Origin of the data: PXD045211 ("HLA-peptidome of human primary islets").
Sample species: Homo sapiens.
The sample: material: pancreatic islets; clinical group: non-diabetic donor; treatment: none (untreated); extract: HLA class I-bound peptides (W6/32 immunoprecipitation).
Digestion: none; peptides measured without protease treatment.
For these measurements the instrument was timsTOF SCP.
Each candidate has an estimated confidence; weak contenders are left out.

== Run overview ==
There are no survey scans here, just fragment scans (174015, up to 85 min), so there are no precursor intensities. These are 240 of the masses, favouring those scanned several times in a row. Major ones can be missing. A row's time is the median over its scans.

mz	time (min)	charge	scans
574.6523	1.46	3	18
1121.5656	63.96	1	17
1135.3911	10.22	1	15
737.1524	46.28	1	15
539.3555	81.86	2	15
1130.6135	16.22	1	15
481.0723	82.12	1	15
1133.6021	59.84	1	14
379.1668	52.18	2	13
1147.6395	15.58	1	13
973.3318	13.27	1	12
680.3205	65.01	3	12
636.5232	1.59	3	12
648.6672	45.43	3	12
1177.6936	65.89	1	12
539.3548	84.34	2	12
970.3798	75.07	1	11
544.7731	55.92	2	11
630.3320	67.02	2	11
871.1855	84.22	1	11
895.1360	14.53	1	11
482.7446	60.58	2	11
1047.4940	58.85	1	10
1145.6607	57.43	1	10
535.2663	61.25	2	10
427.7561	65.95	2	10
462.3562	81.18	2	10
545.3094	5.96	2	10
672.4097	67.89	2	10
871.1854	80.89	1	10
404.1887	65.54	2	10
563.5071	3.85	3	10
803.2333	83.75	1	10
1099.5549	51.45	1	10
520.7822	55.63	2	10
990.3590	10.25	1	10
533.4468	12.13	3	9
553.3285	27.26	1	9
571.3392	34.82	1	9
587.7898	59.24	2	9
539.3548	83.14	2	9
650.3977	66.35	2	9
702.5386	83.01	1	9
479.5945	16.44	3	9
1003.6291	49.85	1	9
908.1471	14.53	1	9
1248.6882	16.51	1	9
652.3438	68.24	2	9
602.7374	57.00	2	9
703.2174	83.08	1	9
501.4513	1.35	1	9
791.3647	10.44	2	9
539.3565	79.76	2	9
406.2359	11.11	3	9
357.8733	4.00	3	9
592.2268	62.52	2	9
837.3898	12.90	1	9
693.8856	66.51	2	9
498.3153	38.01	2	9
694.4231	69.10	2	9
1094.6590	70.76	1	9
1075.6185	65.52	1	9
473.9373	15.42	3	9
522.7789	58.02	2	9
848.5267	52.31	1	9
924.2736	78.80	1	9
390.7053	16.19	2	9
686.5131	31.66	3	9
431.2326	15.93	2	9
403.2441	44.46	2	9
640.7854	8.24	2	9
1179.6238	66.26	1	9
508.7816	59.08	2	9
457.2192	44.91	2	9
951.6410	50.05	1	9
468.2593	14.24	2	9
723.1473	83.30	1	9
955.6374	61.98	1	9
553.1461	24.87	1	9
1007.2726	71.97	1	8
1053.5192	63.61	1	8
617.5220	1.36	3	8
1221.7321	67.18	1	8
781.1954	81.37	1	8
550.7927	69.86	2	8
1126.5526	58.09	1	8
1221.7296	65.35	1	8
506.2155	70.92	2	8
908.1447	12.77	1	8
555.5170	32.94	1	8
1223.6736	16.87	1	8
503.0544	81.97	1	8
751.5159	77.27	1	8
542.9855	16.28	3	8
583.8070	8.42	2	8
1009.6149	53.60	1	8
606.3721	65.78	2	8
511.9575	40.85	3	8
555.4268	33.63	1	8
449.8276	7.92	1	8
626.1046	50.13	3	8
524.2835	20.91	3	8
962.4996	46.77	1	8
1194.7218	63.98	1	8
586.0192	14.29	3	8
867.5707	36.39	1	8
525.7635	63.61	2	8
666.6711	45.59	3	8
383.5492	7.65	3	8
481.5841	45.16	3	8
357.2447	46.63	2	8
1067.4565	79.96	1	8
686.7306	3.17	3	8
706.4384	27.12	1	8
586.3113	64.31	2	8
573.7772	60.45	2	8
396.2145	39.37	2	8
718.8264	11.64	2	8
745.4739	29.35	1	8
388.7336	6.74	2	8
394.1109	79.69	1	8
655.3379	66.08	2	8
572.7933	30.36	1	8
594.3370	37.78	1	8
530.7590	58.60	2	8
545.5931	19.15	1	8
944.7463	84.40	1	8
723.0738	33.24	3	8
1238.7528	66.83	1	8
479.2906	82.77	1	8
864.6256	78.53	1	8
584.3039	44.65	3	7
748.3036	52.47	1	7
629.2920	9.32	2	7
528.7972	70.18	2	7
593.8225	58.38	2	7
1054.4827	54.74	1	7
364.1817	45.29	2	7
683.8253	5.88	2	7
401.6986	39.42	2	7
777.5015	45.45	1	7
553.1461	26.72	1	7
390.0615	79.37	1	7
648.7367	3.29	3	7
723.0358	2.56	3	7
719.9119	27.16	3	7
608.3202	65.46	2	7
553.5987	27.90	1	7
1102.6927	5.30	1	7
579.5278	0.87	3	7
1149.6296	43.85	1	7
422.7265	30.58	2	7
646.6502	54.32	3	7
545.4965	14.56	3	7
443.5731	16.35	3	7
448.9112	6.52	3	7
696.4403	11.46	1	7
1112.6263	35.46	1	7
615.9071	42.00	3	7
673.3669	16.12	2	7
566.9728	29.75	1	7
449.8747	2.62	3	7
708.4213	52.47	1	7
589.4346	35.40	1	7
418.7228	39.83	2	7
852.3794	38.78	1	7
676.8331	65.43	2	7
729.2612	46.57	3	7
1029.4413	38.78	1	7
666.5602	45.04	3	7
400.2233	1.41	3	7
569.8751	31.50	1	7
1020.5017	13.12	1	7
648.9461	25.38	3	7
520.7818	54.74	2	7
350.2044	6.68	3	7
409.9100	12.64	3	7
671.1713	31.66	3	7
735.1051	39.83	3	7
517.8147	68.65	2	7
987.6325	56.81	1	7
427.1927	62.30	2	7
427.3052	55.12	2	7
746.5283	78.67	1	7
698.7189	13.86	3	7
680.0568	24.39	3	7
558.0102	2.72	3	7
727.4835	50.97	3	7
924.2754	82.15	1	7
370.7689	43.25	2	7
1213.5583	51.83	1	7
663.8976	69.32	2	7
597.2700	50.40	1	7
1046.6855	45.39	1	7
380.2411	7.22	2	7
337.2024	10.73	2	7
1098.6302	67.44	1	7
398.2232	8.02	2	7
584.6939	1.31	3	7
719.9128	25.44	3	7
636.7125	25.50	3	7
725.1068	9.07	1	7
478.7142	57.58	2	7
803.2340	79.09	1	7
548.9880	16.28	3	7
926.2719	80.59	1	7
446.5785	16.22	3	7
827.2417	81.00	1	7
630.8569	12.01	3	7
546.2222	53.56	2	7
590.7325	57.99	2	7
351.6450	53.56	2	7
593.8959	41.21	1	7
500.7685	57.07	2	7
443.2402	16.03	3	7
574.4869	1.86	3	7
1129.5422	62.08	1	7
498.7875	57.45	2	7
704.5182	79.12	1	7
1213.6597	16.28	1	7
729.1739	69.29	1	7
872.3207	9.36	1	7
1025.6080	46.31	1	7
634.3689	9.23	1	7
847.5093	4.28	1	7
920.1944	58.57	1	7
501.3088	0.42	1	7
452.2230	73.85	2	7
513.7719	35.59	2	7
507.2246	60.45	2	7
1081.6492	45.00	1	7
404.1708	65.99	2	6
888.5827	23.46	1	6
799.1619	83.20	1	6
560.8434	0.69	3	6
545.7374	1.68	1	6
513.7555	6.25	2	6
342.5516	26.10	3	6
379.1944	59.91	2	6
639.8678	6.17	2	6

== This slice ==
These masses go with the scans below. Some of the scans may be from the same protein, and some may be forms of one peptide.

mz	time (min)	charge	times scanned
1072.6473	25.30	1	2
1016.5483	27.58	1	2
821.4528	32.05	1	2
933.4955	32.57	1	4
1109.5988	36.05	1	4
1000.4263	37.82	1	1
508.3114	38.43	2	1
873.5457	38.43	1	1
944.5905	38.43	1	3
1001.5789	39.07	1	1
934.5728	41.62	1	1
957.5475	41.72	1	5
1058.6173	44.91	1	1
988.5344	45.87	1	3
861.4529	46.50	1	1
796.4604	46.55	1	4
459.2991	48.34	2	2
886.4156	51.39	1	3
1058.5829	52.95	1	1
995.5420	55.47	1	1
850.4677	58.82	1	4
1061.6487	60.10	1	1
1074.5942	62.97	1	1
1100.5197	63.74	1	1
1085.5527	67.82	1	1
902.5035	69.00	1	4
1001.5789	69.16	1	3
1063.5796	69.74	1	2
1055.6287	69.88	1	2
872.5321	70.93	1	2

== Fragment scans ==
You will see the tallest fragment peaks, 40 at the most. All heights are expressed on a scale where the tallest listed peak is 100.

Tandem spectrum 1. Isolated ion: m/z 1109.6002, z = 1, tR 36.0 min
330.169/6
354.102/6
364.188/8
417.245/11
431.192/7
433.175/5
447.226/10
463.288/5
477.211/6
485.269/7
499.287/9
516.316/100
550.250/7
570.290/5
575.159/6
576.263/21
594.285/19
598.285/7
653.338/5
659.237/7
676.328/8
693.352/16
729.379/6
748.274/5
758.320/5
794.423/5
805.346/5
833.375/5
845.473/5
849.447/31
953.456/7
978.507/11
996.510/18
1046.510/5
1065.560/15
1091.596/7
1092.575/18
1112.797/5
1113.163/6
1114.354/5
Peak labels: internal-VTE (330.169); b3+ (364.188); y3+ (417.245); b4-H2O+ (447.226); y4-NH3+ (499.287); y4+ (516.316); b5-H2O+ (576.263); b5+ (594.285); b6+ (693.352); y6-NH3+ (729.379); y7+ (845.473); b7+ (849.447); b8+ (978.507); precursor-H2O+ (1091.596); precursor-NH3+ (1092.575)
Likeliest peptide: TYVTEVREL
Confidence in the match: very strong, 99%

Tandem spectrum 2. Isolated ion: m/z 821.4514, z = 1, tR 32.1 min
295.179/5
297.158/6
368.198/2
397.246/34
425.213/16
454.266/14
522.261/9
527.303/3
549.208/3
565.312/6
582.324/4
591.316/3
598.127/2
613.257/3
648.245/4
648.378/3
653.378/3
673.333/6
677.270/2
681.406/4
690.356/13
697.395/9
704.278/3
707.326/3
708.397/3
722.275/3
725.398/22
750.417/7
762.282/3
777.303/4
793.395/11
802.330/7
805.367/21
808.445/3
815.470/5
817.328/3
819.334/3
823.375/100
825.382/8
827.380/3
Peak labels: internal-PAQ (297.158); b4+ (368.198); y4+ (397.246); b5+ (425.213); y5+ (454.266); b6+ (522.261); y6+ (582.324); b8-NH3+ (673.333); b8+ (690.356); y8+ (750.417)
Likeliest peptide: APAQGPPAL
Confidence in the match: very strong, 99%

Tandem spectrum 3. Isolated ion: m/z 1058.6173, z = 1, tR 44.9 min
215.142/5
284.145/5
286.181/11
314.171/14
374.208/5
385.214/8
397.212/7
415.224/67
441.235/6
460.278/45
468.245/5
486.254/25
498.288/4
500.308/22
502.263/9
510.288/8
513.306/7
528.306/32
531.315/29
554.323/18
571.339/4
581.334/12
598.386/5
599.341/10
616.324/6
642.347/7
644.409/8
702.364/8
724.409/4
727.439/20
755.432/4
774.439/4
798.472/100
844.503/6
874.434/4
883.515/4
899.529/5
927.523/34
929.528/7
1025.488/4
Peak labels: b2+ (215.142); b3+ (286.181); y3-H2O+ (314.171); internal-AEIA (385.214); b4+ (415.224); y4+ (460.278); a5+ (500.308); b5-H2O+ (510.288); y5-H2O+ (513.306); b5+ (528.306); y5+ (531.315); b6-H2O+ (581.334); b6+ (599.341); y6+ (644.409); b7+ (727.439); y7-H2O+ (755.432); b8+ (798.472); y8+ (844.503); a9+ (899.529); b9+ (927.523)
Likeliest peptide: TLAEIAKAEL
Confidence in the match: very strong, 99%

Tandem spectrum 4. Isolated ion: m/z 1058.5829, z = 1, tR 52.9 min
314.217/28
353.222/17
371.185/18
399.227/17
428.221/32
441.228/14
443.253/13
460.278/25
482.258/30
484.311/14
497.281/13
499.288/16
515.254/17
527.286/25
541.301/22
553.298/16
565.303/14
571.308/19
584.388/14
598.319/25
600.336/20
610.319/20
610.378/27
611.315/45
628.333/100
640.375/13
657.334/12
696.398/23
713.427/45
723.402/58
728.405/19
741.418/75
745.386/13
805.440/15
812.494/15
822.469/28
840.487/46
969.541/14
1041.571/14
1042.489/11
Peak labels: b3+ (314.217); internal-GLVE (399.227); internal-LEQG (428.221); b4+ (443.253); b5-H2O+ (553.298); b5+ (571.308); y6-H2O+ (598.319); a6+ (600.336); b6-H2O+ (610.319); b6-NH3+ (611.315); b6+ (628.333); a7+ (713.427); b7-H2O+ (723.402); b7+ (741.418); y7+ (745.386); a8+ (812.494); b8-H2O+ (822.469); b8+ (840.487); b9+ (969.541); precursor-NH3+ (1041.571)
Likeliest peptide: SLLEQGLVEA
Confidence in the match: very strong, 99%

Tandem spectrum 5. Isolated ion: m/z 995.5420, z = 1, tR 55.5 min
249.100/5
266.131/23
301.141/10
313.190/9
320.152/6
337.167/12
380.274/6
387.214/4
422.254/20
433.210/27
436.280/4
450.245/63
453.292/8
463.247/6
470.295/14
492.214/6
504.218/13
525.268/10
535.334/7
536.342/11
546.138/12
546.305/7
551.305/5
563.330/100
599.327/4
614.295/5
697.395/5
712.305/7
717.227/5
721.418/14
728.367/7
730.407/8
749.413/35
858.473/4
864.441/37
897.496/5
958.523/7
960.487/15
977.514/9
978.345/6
Peak labels: b2+ (266.131); internal-QAL (313.190); b3+ (337.167); a4+ (422.254); y3+ (433.210); b4+ (450.245); a5+ (535.334); y4+ (546.305); b5+ (563.330); a6+ (721.418); y6+ (730.407); b6+ (749.413); y7+ (858.473); b7+ (864.441); precursor-H2O+ (977.514)
Likeliest peptide: HQALIWDI
Confidence in the match: very strong, 99%

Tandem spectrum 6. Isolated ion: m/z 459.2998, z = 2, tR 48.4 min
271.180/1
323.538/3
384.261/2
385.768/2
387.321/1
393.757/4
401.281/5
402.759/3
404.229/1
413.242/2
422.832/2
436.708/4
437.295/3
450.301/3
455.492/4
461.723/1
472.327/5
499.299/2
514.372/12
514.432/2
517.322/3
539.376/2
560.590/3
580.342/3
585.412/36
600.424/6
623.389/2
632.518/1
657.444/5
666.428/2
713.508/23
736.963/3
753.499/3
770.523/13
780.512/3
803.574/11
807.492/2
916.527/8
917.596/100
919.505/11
Peak labels: y2-NH3+ (271.180); y3-NH3+ (384.261); y7++ (385.768); b7++ (393.757); y3+ (401.281); b4+ (404.229); precursor-H2O++ (450.301); b5-H2O+ (499.299); y4+ (514.372); b5+ (517.322); y5+ (585.412); y6+ (713.508); y7-NH3+ (753.499); y7+ (770.523); precursor+ (917.596)
Likeliest peptide: FGKAILRI
Confidence in the match: very strong, 98%

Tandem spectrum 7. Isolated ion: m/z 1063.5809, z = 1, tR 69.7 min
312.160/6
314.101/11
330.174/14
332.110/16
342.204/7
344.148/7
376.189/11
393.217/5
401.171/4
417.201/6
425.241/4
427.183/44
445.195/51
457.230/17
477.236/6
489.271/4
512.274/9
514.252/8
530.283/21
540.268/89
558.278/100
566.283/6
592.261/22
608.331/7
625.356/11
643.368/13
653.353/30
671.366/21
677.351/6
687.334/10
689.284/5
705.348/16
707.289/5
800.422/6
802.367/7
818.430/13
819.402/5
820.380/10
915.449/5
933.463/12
Peak labels: internal-DDT-H2O (314.101); internal-DDT (332.110); b3+ (342.204); internal-IDD (344.148); y3+ (393.217); internal-IDDT (445.195); b4+ (457.230); internal-DTIF (477.236); y4-NH3+ (489.271); a5+ (530.283); b5-H2O+ (540.268); b5+ (558.278); a6+ (643.368); b6-H2O+ (653.353); b6+ (671.366); y6-NH3+ (705.348); b7-H2O+ (800.422); b7+ (818.430); y7-H2O+ (819.402); y7-NH3+ (820.380); b8-NH3+ (915.449); y8-NH3+ (933.463)
Likeliest peptide: IIDDTIFNL
Confidence in the match: very strong, 99%

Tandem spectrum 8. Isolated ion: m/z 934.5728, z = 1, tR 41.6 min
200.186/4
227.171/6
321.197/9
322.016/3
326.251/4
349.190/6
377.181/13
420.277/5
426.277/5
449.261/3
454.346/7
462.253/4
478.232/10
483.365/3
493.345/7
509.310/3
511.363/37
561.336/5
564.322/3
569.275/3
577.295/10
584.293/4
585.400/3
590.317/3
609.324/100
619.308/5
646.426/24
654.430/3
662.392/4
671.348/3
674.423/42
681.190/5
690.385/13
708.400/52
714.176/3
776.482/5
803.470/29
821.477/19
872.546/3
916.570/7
Peak labels: b2+ (227.171); b3+ (326.251); internal-KGY (349.190); b4+ (454.346); internal-KGYE (478.232); a5+ (483.365); b5-H2O+ (493.345); b5+ (511.363); y5+ (609.324); a6+ (646.426); b6+ (674.423); y6-H2O+ (690.385); y6+ (708.400); b7+ (803.470); y7+ (821.477); precursor-H2O+ (916.570)
Likeliest peptide: LLVKGYEI
Confidence in the match: very strong, 99%

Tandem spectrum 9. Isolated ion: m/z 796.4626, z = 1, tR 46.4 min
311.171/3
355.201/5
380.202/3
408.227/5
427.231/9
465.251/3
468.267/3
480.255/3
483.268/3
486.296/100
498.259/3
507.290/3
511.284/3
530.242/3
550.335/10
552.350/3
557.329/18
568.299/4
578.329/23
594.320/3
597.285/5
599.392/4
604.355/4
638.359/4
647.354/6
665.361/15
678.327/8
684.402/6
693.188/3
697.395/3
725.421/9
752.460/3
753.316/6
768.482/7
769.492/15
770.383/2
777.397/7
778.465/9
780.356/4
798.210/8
Peak labels: b4+ (311.171); internal-PGLS (355.201); b5+ (408.227); b6+ (465.251); y5+ (486.296); internal-PAAPGL (507.290); a7+ (550.335); y6+ (557.329); b7+ (578.329); b8-H2O+ (647.354); b8+ (665.361); y8+ (725.421)
Likeliest peptide: APAAPGLSL
Confidence in the match: strong, 95%

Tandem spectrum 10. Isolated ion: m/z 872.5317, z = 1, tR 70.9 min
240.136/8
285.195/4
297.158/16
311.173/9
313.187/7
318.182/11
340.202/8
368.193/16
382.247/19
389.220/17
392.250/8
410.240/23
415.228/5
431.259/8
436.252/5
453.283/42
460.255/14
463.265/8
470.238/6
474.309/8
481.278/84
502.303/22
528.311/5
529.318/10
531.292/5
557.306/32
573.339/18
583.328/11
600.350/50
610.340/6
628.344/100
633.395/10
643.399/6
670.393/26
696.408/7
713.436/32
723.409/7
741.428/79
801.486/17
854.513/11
Peak labels: b3+ (240.136); internal-PAAG (297.158); b4+ (311.173); internal-AAGL (313.187); internal-GLF (318.182); a5+ (340.202); b5+ (368.193); internal-AGLF (389.220); y3+ (392.250); internal-PAAGL (410.240); internal-GLFL (431.259); a6+ (453.283); b6-H2O+ (463.265); b6+ (481.278); internal-PAAGLF (557.306); a7+ (600.350); b7-H2O+ (610.340); b7+ (628.344); y6+ (633.395); a8+ (713.436); b8-H2O+ (723.409); b8+ (741.428); y8+ (801.486); precursor-H2O+ (854.513)
Likeliest peptide: APAAGLFLL
Confidence in the match: very strong, 99%

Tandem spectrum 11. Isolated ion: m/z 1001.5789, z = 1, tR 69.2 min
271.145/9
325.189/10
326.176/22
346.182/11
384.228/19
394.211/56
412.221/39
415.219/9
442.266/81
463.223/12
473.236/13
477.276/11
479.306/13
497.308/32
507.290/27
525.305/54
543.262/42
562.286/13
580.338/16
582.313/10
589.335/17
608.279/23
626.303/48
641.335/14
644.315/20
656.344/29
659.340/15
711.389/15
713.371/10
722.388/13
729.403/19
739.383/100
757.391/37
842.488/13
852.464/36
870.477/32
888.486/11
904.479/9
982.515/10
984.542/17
Peak labels: b3+ (325.189); internal-IMT (346.182); a4+ (384.228); b4-H2O+ (394.211); b4+ (412.221); y4+ (477.276); a5+ (497.308); b5-H2O+ (507.290); b5+ (525.305); internal-PNSIM (543.262); internal-PNSIMT (644.315); b6+ (656.344); a7+ (729.403); b7-H2O+ (739.383); b7+ (757.391); a8+ (842.488); b8-H2O+ (852.464); b8+ (870.477); y8+ (888.486); precursor-NH3+ (984.542)
Likeliest peptide: IPNSIMTIL
Confidence in the match: very strong, 99%

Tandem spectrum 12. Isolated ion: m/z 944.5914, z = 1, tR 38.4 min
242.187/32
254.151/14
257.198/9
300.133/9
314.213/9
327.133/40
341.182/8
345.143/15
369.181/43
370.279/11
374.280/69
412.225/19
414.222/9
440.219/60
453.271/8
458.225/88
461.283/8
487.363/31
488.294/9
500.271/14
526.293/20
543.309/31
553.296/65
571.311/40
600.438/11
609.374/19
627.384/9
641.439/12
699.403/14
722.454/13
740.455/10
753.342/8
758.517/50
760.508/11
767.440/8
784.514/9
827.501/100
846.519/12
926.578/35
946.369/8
Peak labels: internal-LK (242.187); internal-KK (257.198); internal-SLL (314.213); b4-H2O+ (327.133); b4+ (345.143); internal-LKK (370.279); y3+ (374.280); b5-H2O+ (440.219); b5+ (458.225); y4+ (487.363); a6+ (543.309); b6-H2O+ (553.296); b6+ (571.311); y5+ (600.438); b7+ (699.403); y7+ (758.517); b8+ (827.501); precursor-H2O+ (926.578)
Likeliest peptide: ADASLLKKV
Confidence in the match: very strong, 99%

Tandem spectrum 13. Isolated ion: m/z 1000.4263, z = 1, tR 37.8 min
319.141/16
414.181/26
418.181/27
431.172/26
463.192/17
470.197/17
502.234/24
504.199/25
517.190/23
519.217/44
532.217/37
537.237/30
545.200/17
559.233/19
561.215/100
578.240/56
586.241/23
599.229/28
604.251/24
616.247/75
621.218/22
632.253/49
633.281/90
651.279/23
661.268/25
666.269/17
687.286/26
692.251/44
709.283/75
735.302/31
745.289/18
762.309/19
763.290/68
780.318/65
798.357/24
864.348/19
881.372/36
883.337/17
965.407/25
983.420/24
Peak labels: internal-FNG (319.141); b5-NH3+ (504.199); y6-H2O+ (519.217); y6+ (537.237); b6-NH3+ (561.215); b6+ (578.240); y7-H2O+ (633.281); y7+ (651.279); b7-NH3+ (692.251); b7+ (709.283); b8-H2O+ (762.309); b8-NH3+ (763.290); b8+ (780.318); y8+ (798.357); b9-NH3+ (864.348); b9+ (881.372); precursor-NH3+ (983.420)
Likeliest peptide: AMFNGGMATT
Confidence in the match: very strong, 99%

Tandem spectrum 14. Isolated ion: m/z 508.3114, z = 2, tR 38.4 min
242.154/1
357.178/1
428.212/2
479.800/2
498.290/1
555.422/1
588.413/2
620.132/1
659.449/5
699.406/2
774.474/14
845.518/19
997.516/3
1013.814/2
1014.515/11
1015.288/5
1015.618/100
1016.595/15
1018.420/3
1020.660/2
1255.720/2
Peak labels: b3+ (242.154); b4+ (357.178); b5+ (428.212); y9++ (479.800); y5+ (588.413); y6+ (659.449); y7+ (774.474); y8+ (845.518); precursor+ (1015.618)
Likeliest peptide: GLADASLLKK
Confidence in the match: very strong, 99%

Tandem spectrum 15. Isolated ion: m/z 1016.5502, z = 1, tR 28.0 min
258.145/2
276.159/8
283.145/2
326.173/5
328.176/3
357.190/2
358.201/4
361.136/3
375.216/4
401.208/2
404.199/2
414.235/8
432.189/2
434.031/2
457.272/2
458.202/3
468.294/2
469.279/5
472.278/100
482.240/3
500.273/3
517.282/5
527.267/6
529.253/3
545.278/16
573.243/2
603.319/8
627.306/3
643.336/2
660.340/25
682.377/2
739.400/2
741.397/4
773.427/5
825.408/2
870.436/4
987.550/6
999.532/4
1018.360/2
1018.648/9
Peak labels: y2-H2O+ (258.145); y2+ (276.159); internal-PVE (326.173); b5+ (414.235); y4+ (472.278); a6+ (517.282); b6-H2O+ (527.267); b6+ (545.278); y5+ (603.319); y6+ (660.340); b8+ (741.397); y7+ (773.427); b9+ (870.436); precursor-NH3+ (999.532)
Likeliest peptide: ATAIGMPVEK
Confidence in the match: very strong, 99%

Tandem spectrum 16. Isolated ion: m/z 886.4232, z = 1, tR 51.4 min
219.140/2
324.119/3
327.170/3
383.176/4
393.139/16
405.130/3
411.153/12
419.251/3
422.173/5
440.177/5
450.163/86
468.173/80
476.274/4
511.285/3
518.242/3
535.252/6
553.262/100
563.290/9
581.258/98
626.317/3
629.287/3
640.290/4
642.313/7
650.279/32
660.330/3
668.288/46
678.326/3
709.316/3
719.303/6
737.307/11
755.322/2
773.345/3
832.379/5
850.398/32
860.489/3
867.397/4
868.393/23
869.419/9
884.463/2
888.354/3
Peak labels: b3+ (324.119); b4-H2O+ (393.139); b4+ (411.153); y4+ (419.251); a5+ (440.177); b5-H2O+ (450.163); b5+ (468.173); y5+ (476.274); a6+ (553.262); b6+ (581.258); a7+ (640.290); b7-H2O+ (650.279); y7-H2O+ (660.330); b7+ (668.288); y7+ (678.326); b8-H2O+ (737.307); b8+ (755.322); precursor-H2O+ (868.393)
Likeliest peptide: (pyro)-QPDSGISSI
Confidence in the match: very strong, 99%

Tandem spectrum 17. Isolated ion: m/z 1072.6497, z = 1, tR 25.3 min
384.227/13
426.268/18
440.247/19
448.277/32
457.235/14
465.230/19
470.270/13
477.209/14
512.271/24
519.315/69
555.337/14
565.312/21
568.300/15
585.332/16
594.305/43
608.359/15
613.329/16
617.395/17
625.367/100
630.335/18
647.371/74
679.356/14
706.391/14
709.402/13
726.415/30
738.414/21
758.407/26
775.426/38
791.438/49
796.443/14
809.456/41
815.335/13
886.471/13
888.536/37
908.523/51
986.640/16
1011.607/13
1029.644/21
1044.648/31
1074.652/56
Peak labels: b4+ (426.268); y4+ (448.277); y5+ (519.315); b6+ (625.367); y6+ (647.371); b7+ (726.415); y7-NH3+ (758.407); y7+ (775.426); b8-H2O+ (809.456); b9-H2O+ (908.523)
Likeliest peptide: ALIQQATTVK
Confidence in the match: very strong, 99%

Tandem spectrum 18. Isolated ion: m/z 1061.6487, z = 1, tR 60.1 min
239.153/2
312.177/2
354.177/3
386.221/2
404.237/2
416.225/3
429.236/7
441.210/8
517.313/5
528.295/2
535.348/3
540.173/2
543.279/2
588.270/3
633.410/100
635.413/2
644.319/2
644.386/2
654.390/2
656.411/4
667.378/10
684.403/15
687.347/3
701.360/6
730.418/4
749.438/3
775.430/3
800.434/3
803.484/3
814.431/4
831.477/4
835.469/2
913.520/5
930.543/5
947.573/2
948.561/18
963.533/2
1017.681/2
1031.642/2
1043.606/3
Peak labels: b4+ (429.236); y4-NH3+ (517.313); y5+ (633.410); a6+ (656.411); b6-NH3+ (667.378); b6+ (684.403); y6-H2O+ (730.418); a7+ (803.484); b7+ (831.477); y7+ (835.469); b8-NH3+ (913.520); b8+ (930.543); y8+ (948.561)
Likeliest peptide: LLSDVRFVL
Confidence in the match: very strong, 99%

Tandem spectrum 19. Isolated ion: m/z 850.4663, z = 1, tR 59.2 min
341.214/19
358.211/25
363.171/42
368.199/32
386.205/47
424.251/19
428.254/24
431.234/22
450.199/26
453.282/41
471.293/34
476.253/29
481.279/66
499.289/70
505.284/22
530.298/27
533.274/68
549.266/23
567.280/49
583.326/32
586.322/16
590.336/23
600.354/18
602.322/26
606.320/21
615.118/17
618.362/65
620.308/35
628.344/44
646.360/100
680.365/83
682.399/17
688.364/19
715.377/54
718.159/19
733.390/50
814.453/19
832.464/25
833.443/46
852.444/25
Peak labels: internal-GSAF (363.171); b5+ (428.254); a6+ (471.293); b6-H2O+ (481.279); b6+ (499.289); y6-H2O+ (549.266); y6+ (567.280); a7+ (618.362); b7-H2O+ (628.344); b7+ (646.360); y7+ (680.365); b8-H2O+ (715.377); b8+ (733.390); precursor-H2O+ (832.464); precursor-NH3+ (833.443)
Likeliest peptide: GLIGSAFSV
Confidence in the match: very strong, 99%

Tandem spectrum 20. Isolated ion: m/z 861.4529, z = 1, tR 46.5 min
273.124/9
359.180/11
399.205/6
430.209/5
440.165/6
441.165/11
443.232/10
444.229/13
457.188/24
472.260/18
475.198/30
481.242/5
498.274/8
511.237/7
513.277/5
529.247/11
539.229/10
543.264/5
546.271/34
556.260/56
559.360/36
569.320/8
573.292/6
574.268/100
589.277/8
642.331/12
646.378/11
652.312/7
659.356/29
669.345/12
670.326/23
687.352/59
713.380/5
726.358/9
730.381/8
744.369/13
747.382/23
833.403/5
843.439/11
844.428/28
Peak labels: b3+ (273.124); internal-GMAV (359.180); b5-H2O+ (457.188); b5+ (475.198); a6+ (546.271); b6-H2O+ (556.260); b6+ (574.268); y7+ (646.378); a7+ (659.356); b7-H2O+ (669.345); b7-NH3+ (670.326); b7+ (687.352); b8-H2O+ (726.358); b8+ (744.369); precursor-H2O+ (843.439); precursor-NH3+ (844.428)
Likeliest peptide: SQGMAVIGV
Confidence in the match: very strong, 99%

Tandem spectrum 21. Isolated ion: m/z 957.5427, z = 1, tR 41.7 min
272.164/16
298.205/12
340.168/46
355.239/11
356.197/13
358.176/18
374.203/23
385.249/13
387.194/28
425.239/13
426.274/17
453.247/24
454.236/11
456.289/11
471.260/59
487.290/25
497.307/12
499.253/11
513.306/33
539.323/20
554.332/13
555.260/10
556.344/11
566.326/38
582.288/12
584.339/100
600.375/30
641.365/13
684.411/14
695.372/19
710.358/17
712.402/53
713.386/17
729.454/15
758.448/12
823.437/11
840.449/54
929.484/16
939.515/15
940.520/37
Peak labels: internal-SAL (272.164); b4-H2O+ (340.168); internal-LLQ (355.239); y3-H2O+ (356.197); b4+ (358.176); y3+ (374.203); internal-SALL (385.249); internal-ALLQ (426.274); b5-H2O+ (453.247); b5-NH3+ (454.236); b5+ (471.260); y4+ (487.290); a6+ (556.344); b6-H2O+ (566.326); b6+ (584.339); y5+ (600.375); a7+ (684.411); b7-NH3+ (695.372); b7+ (712.402); y7+ (758.448); b8-NH3+ (823.437); b8+ (840.449); precursor-H2O+ (939.515); precursor-NH3+ (940.520)
Likeliest peptide: AQSALLQQV
Confidence in the match: very strong, 98%

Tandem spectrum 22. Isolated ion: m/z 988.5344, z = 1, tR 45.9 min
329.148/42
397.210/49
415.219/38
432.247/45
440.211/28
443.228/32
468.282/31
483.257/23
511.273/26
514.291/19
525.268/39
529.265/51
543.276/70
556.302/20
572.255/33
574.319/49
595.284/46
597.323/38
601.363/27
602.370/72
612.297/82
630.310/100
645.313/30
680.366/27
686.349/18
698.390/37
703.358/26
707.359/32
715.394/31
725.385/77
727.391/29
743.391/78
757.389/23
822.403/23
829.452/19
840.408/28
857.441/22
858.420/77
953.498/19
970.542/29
Peak labels: internal-AEQ (329.148); b4-H2O+ (397.210); b4+ (415.219); internal-QSLN (443.228); b5-H2O+ (525.268); b5+ (543.276); y5-H2O+ (556.302); y5+ (574.319); b6-H2O+ (612.297); b6+ (630.310); y6+ (703.358); a7+ (715.394); b7-H2O+ (725.385); b7+ (743.391); a8+ (829.452); b8-NH3+ (840.408); b8+ (857.441)
Likeliest peptide: TLAEQSLNI
Confidence in the match: very strong, 99%

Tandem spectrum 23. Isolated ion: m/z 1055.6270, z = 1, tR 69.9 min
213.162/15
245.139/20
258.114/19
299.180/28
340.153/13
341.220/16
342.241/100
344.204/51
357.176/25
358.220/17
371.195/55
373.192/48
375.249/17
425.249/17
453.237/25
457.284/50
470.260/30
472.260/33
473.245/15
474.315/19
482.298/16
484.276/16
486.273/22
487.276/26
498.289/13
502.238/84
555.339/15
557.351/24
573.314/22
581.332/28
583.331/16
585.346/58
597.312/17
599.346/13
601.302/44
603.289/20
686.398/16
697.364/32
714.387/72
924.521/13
Peak labels: b2+ (213.162); y3+ (342.241); b3+ (344.204); internal-LML (358.220); internal-LQE (371.195); internal-MLQ (373.192); b4+ (457.284); internal-LMLQ (486.273); internal-MLQE (502.238); a5+ (557.351); y5-H2O+ (581.332); b5+ (585.346); y5+ (599.346); a6+ (686.398); b6-NH3+ (697.364); b6+ (714.387); b8+ (924.521)
Likeliest peptide: VLMLQEPLL
Confidence in the match: very strong, 99%

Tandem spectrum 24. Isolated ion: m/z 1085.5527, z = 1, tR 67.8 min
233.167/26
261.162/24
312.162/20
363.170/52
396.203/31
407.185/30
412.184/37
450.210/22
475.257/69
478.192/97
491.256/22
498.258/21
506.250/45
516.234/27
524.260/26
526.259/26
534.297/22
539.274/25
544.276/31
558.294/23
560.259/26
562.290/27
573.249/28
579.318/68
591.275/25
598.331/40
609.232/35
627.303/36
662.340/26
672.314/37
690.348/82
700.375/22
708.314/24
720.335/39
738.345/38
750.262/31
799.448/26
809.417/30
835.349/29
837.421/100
Peak labels: a2+ (233.167); b2+ (261.162); internal-SQF (363.170); y3+ (396.203); b4+ (475.257); internal-DSQF (478.192); y4-H2O+ (506.250); y4+ (524.260); a5+ (534.297); b5-H2O+ (544.276); b5+ (562.290); b6+ (690.348); y6-H2O+ (708.314); a7+ (809.417); b7+ (837.421)
Likeliest peptide: FLVDSQFMV
Confidence in the match: very strong, 99%

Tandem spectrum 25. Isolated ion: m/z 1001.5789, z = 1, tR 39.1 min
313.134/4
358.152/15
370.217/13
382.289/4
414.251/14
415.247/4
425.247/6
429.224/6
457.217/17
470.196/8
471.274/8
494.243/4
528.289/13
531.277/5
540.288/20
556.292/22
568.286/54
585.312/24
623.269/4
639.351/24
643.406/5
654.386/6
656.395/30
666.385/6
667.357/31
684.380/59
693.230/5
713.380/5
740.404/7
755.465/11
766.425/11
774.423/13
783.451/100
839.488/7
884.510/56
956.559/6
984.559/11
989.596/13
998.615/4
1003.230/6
Peak labels: internal-WGN (358.152); b3+ (414.251); b3+ iso1 (415.247); internal-VWGN (457.217); b4+ (471.274); b5-NH3+ (568.286); b5+ (585.312); a6+ (656.395); b6-H2O+ (666.385); b6-NH3+ (667.357); b6+ (684.380); a7+ (755.465); b7-NH3+ (766.425); y7+ (774.423); b7+ (783.451); b8+ (884.510); precursor-NH3+ (984.559)
Likeliest peptide: KVWGNVVTV
Confidence in the match: very strong, 99%

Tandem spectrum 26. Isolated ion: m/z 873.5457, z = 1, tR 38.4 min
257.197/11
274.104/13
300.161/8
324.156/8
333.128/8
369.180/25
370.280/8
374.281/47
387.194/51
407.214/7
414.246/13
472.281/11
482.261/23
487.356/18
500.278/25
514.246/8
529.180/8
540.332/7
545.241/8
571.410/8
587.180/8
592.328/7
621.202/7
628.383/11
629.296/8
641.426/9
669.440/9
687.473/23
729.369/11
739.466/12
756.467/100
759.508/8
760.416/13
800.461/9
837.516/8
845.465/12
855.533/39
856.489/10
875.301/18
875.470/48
Compared with scan 12, the neutral mass is about 71.05 Da lighter. Shared peaks include that scan's y3+ and y4+. Moved by the same mass: scan 12's b4+ to 274.104 (b3+ here), b6+ to 500.278 (b5+ here), b8+ to 756.467 (b7+ here), y7+ to 687.473 (y6+ here).
Peak labels: internal-KK (257.197); b3+ (274.104); b4-H2O+ (369.180); internal-LKK (370.280); y3+ (374.281); b4+ (387.194); a5+ (472.281); b5-H2O+ (482.261); y4+ (487.356); b5+ (500.278); b6+ (628.383); y6+ (687.473); b7-NH3+ (739.466); b7+ (756.467); precursor-H2O+ (855.533); precursor-NH3+ (856.489)
Likeliest peptide: DASLLKKV
Confidence in the match: very strong, 98%

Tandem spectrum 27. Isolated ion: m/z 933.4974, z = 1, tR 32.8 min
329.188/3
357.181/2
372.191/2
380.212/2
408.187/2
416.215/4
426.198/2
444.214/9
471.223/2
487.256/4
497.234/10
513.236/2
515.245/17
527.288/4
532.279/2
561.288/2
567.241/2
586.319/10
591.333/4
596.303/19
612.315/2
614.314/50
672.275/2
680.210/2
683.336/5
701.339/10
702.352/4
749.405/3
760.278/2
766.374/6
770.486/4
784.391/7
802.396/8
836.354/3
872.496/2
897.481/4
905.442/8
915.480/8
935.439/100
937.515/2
Peak labels: internal-PTGT (357.181); a5+ (416.215); b5-H2O+ (426.198); b5+ (444.214); a6+ (487.256); b6-H2O+ (497.234); b6+ (515.245); internal-PTGTAV (527.288); a7+ (586.319); y6+ (591.333); b7-H2O+ (596.303); b7+ (614.314); b8-H2O+ (683.336); b8+ (701.339); b8+ iso1 (702.352); y8+ (749.405); b9-H2O+ (784.391); b9+ (802.396); precursor-H2O+ (915.480)
Likeliest peptide: SPTGTAVSTL
Confidence in the match: very strong, 99%

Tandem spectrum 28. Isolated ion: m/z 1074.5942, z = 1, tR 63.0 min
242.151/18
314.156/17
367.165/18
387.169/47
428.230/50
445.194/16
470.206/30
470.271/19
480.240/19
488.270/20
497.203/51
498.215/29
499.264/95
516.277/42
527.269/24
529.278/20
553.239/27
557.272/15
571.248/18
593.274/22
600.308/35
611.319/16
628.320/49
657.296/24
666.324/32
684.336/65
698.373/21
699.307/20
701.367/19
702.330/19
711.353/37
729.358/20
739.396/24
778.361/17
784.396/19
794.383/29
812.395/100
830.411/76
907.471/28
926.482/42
Peak labels: b2+ (242.151); internal-WAE (387.169); b3+ (428.230); b4+ (499.264); a5+ (600.308); b5+ (628.320); a6+ (701.367); b6-H2O+ (711.353); b6+ (729.358); b7-H2O+ (812.395); b7+ (830.411); b8-NH3+ (926.482)
Likeliest peptide: IQWAETTLI
Confidence in the match: very strong, 99%

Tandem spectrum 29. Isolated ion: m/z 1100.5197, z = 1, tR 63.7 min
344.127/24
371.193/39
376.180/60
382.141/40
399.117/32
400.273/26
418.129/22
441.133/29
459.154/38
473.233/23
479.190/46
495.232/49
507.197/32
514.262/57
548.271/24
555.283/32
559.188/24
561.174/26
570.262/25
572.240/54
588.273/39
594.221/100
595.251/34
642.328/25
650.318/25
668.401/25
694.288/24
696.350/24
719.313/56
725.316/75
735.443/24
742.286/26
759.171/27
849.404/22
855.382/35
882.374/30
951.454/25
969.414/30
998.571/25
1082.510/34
Peak labels: internal-PDM (344.127); b3+ (376.180); internal-MYS (382.141); internal-DPDM (459.154); b4+ (473.233); y4-H2O+ (495.232); internal-PDMY (507.197); b5-H2O+ (570.262); b5+ (588.273); internal-PDMYS (594.221); b6+ (719.313); y6+ (725.316); b7+ (882.374); b8+ (969.414); precursor-H2O+ (1082.510)
Likeliest peptide: FLDPDMYSL
Confidence in the match: very strong, 99%

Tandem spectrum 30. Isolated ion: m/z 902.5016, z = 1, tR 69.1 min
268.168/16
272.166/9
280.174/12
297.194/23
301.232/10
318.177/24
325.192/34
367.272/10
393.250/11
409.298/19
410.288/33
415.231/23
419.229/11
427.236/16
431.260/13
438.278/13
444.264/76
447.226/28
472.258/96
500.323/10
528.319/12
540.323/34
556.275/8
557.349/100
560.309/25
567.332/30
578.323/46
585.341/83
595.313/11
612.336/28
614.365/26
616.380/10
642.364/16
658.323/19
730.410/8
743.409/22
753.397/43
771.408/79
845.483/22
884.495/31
Peak labels: internal-PGL (268.168); a4+ (297.194); b4+ (325.192); internal-PGLF (415.231); y4+ (431.260); a5+ (444.264); internal-FLGE (447.226); b5+ (472.258); internal-PGLFL (528.319); a6+ (557.349); y5-H2O+ (560.309); b6-H2O+ (567.332); y5+ (578.323); b6+ (585.341); a7+ (614.365); b7+ (642.364); y7-H2O+ (730.410); a8+ (743.409); b8-H2O+ (753.397); b8+ (771.408); y8+ (845.483); precursor-H2O+ (884.495)
Likeliest peptide: GPGLFLGEL
Confidence in the match: very strong, 99%

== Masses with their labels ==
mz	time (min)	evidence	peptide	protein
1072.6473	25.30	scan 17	ALIQQATTVK	RPL9
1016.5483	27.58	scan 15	ATAIGMPVEK	MFSD10
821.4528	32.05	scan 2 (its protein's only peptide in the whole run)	APAQGPPAL	NEURL3 (rests on one peptide)
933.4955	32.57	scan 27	SPTGTAVSTL	AHCTF1
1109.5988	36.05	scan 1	TYVTEVREL	KTN1
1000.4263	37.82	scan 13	AMFNGGMATT	BTBD1 (or a close relative)
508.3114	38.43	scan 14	GLADASLLKK	ATXN10
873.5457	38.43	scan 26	DASLLKKV	ATXN10
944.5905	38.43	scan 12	ADASLLKKV	ATXN10
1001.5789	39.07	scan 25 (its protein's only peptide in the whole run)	KVWGNVVTV	HNRNPR (rests on one peptide)
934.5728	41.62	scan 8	LLVKGYEI	MACF1
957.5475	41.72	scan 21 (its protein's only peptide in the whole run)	AQSALLQQV	PROSER1 (rests on one peptide)
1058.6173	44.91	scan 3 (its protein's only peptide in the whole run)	TLAEIAKAEL	PSPC1 (rests on one peptide)
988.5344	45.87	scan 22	TLAEQSLNI	MACF1
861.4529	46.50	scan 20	SQGMAVIGV	MFSD10
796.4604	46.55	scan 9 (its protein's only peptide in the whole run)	APAAPGLSL	TTF2 (rests on one peptide)
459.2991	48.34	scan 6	FGKAILRI	SGPP1
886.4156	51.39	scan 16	(pyro)-QPDSGISSI	RPN1
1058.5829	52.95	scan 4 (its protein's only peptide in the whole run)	SLLEQGLVEA	NSD2 (rests on one peptide)
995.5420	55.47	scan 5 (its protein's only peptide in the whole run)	HQALIWDI	DCAF7 (rests on one peptide)
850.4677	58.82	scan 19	GLIGSAFSV	MFSD10
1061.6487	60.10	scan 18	LLSDVRFVL	BTBD1
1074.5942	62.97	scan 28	IQWAETTLI	MACF1
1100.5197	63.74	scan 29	FLDPDMYSL	GPN3
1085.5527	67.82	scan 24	FLVDSQFMV	GPN3
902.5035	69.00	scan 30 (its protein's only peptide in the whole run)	GPGLFLGEL	IRGQ (rests on one peptide)
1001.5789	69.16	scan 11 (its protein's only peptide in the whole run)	IPNSIMTIL	SYMPK (rests on one peptide)
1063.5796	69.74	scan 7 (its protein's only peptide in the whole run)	IIDDTIFNL	NPC1 (rests on one peptide)
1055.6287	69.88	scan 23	VLMLQEPLL	RPN1
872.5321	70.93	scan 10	APAAGLFLL	RPN1

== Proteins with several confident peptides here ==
- Scans 8, 22 and 28: 3 peptides of Microtubule-actin cross-linking factor 1, isoforms 1/2/3/4/5 (MACF1, Q9UPN3). These scans cover residues 1171-1178, 6459-6467 and 6894-6902 of its 7388 residues.
- Scans 10, 16 and 23: 3 peptides of Dolichyl-diphosphooligosaccharide--protein glycosyltransferase subunit 1 (RPN1, P04843). These scans cover residues 3-11, 269-277 and 433-441 of its 607 residues.
- Scans 12, 14 and 26: 3 peptides of Ataxin-10 (ATXN10, Q9UBB4). These scans cover residues 443-453 of its 475 residues.
- Scans 13 and 18: 2 peptides of BTB/POZ domain-containing protein 1 (BTBD1, Q9H0C5). These scans cover residues 67-75 and 106-115 of its 482 residues. 1 of the peptides could also come from a close relative.
- Scans 15, 19 and 20: 3 peptides of Major facilitator superfamily domain-containing protein 10 (MFSD10, Q14728). These scans cover residues 72-81, 90-98 and 174-182 of its 455 residues.
- Scans 24 and 29: 2 peptides of GPN-loop GTPase 3 (GPN3, Q9UHW5). These scans cover residues 138-146 and 190-198 of its 284 residues.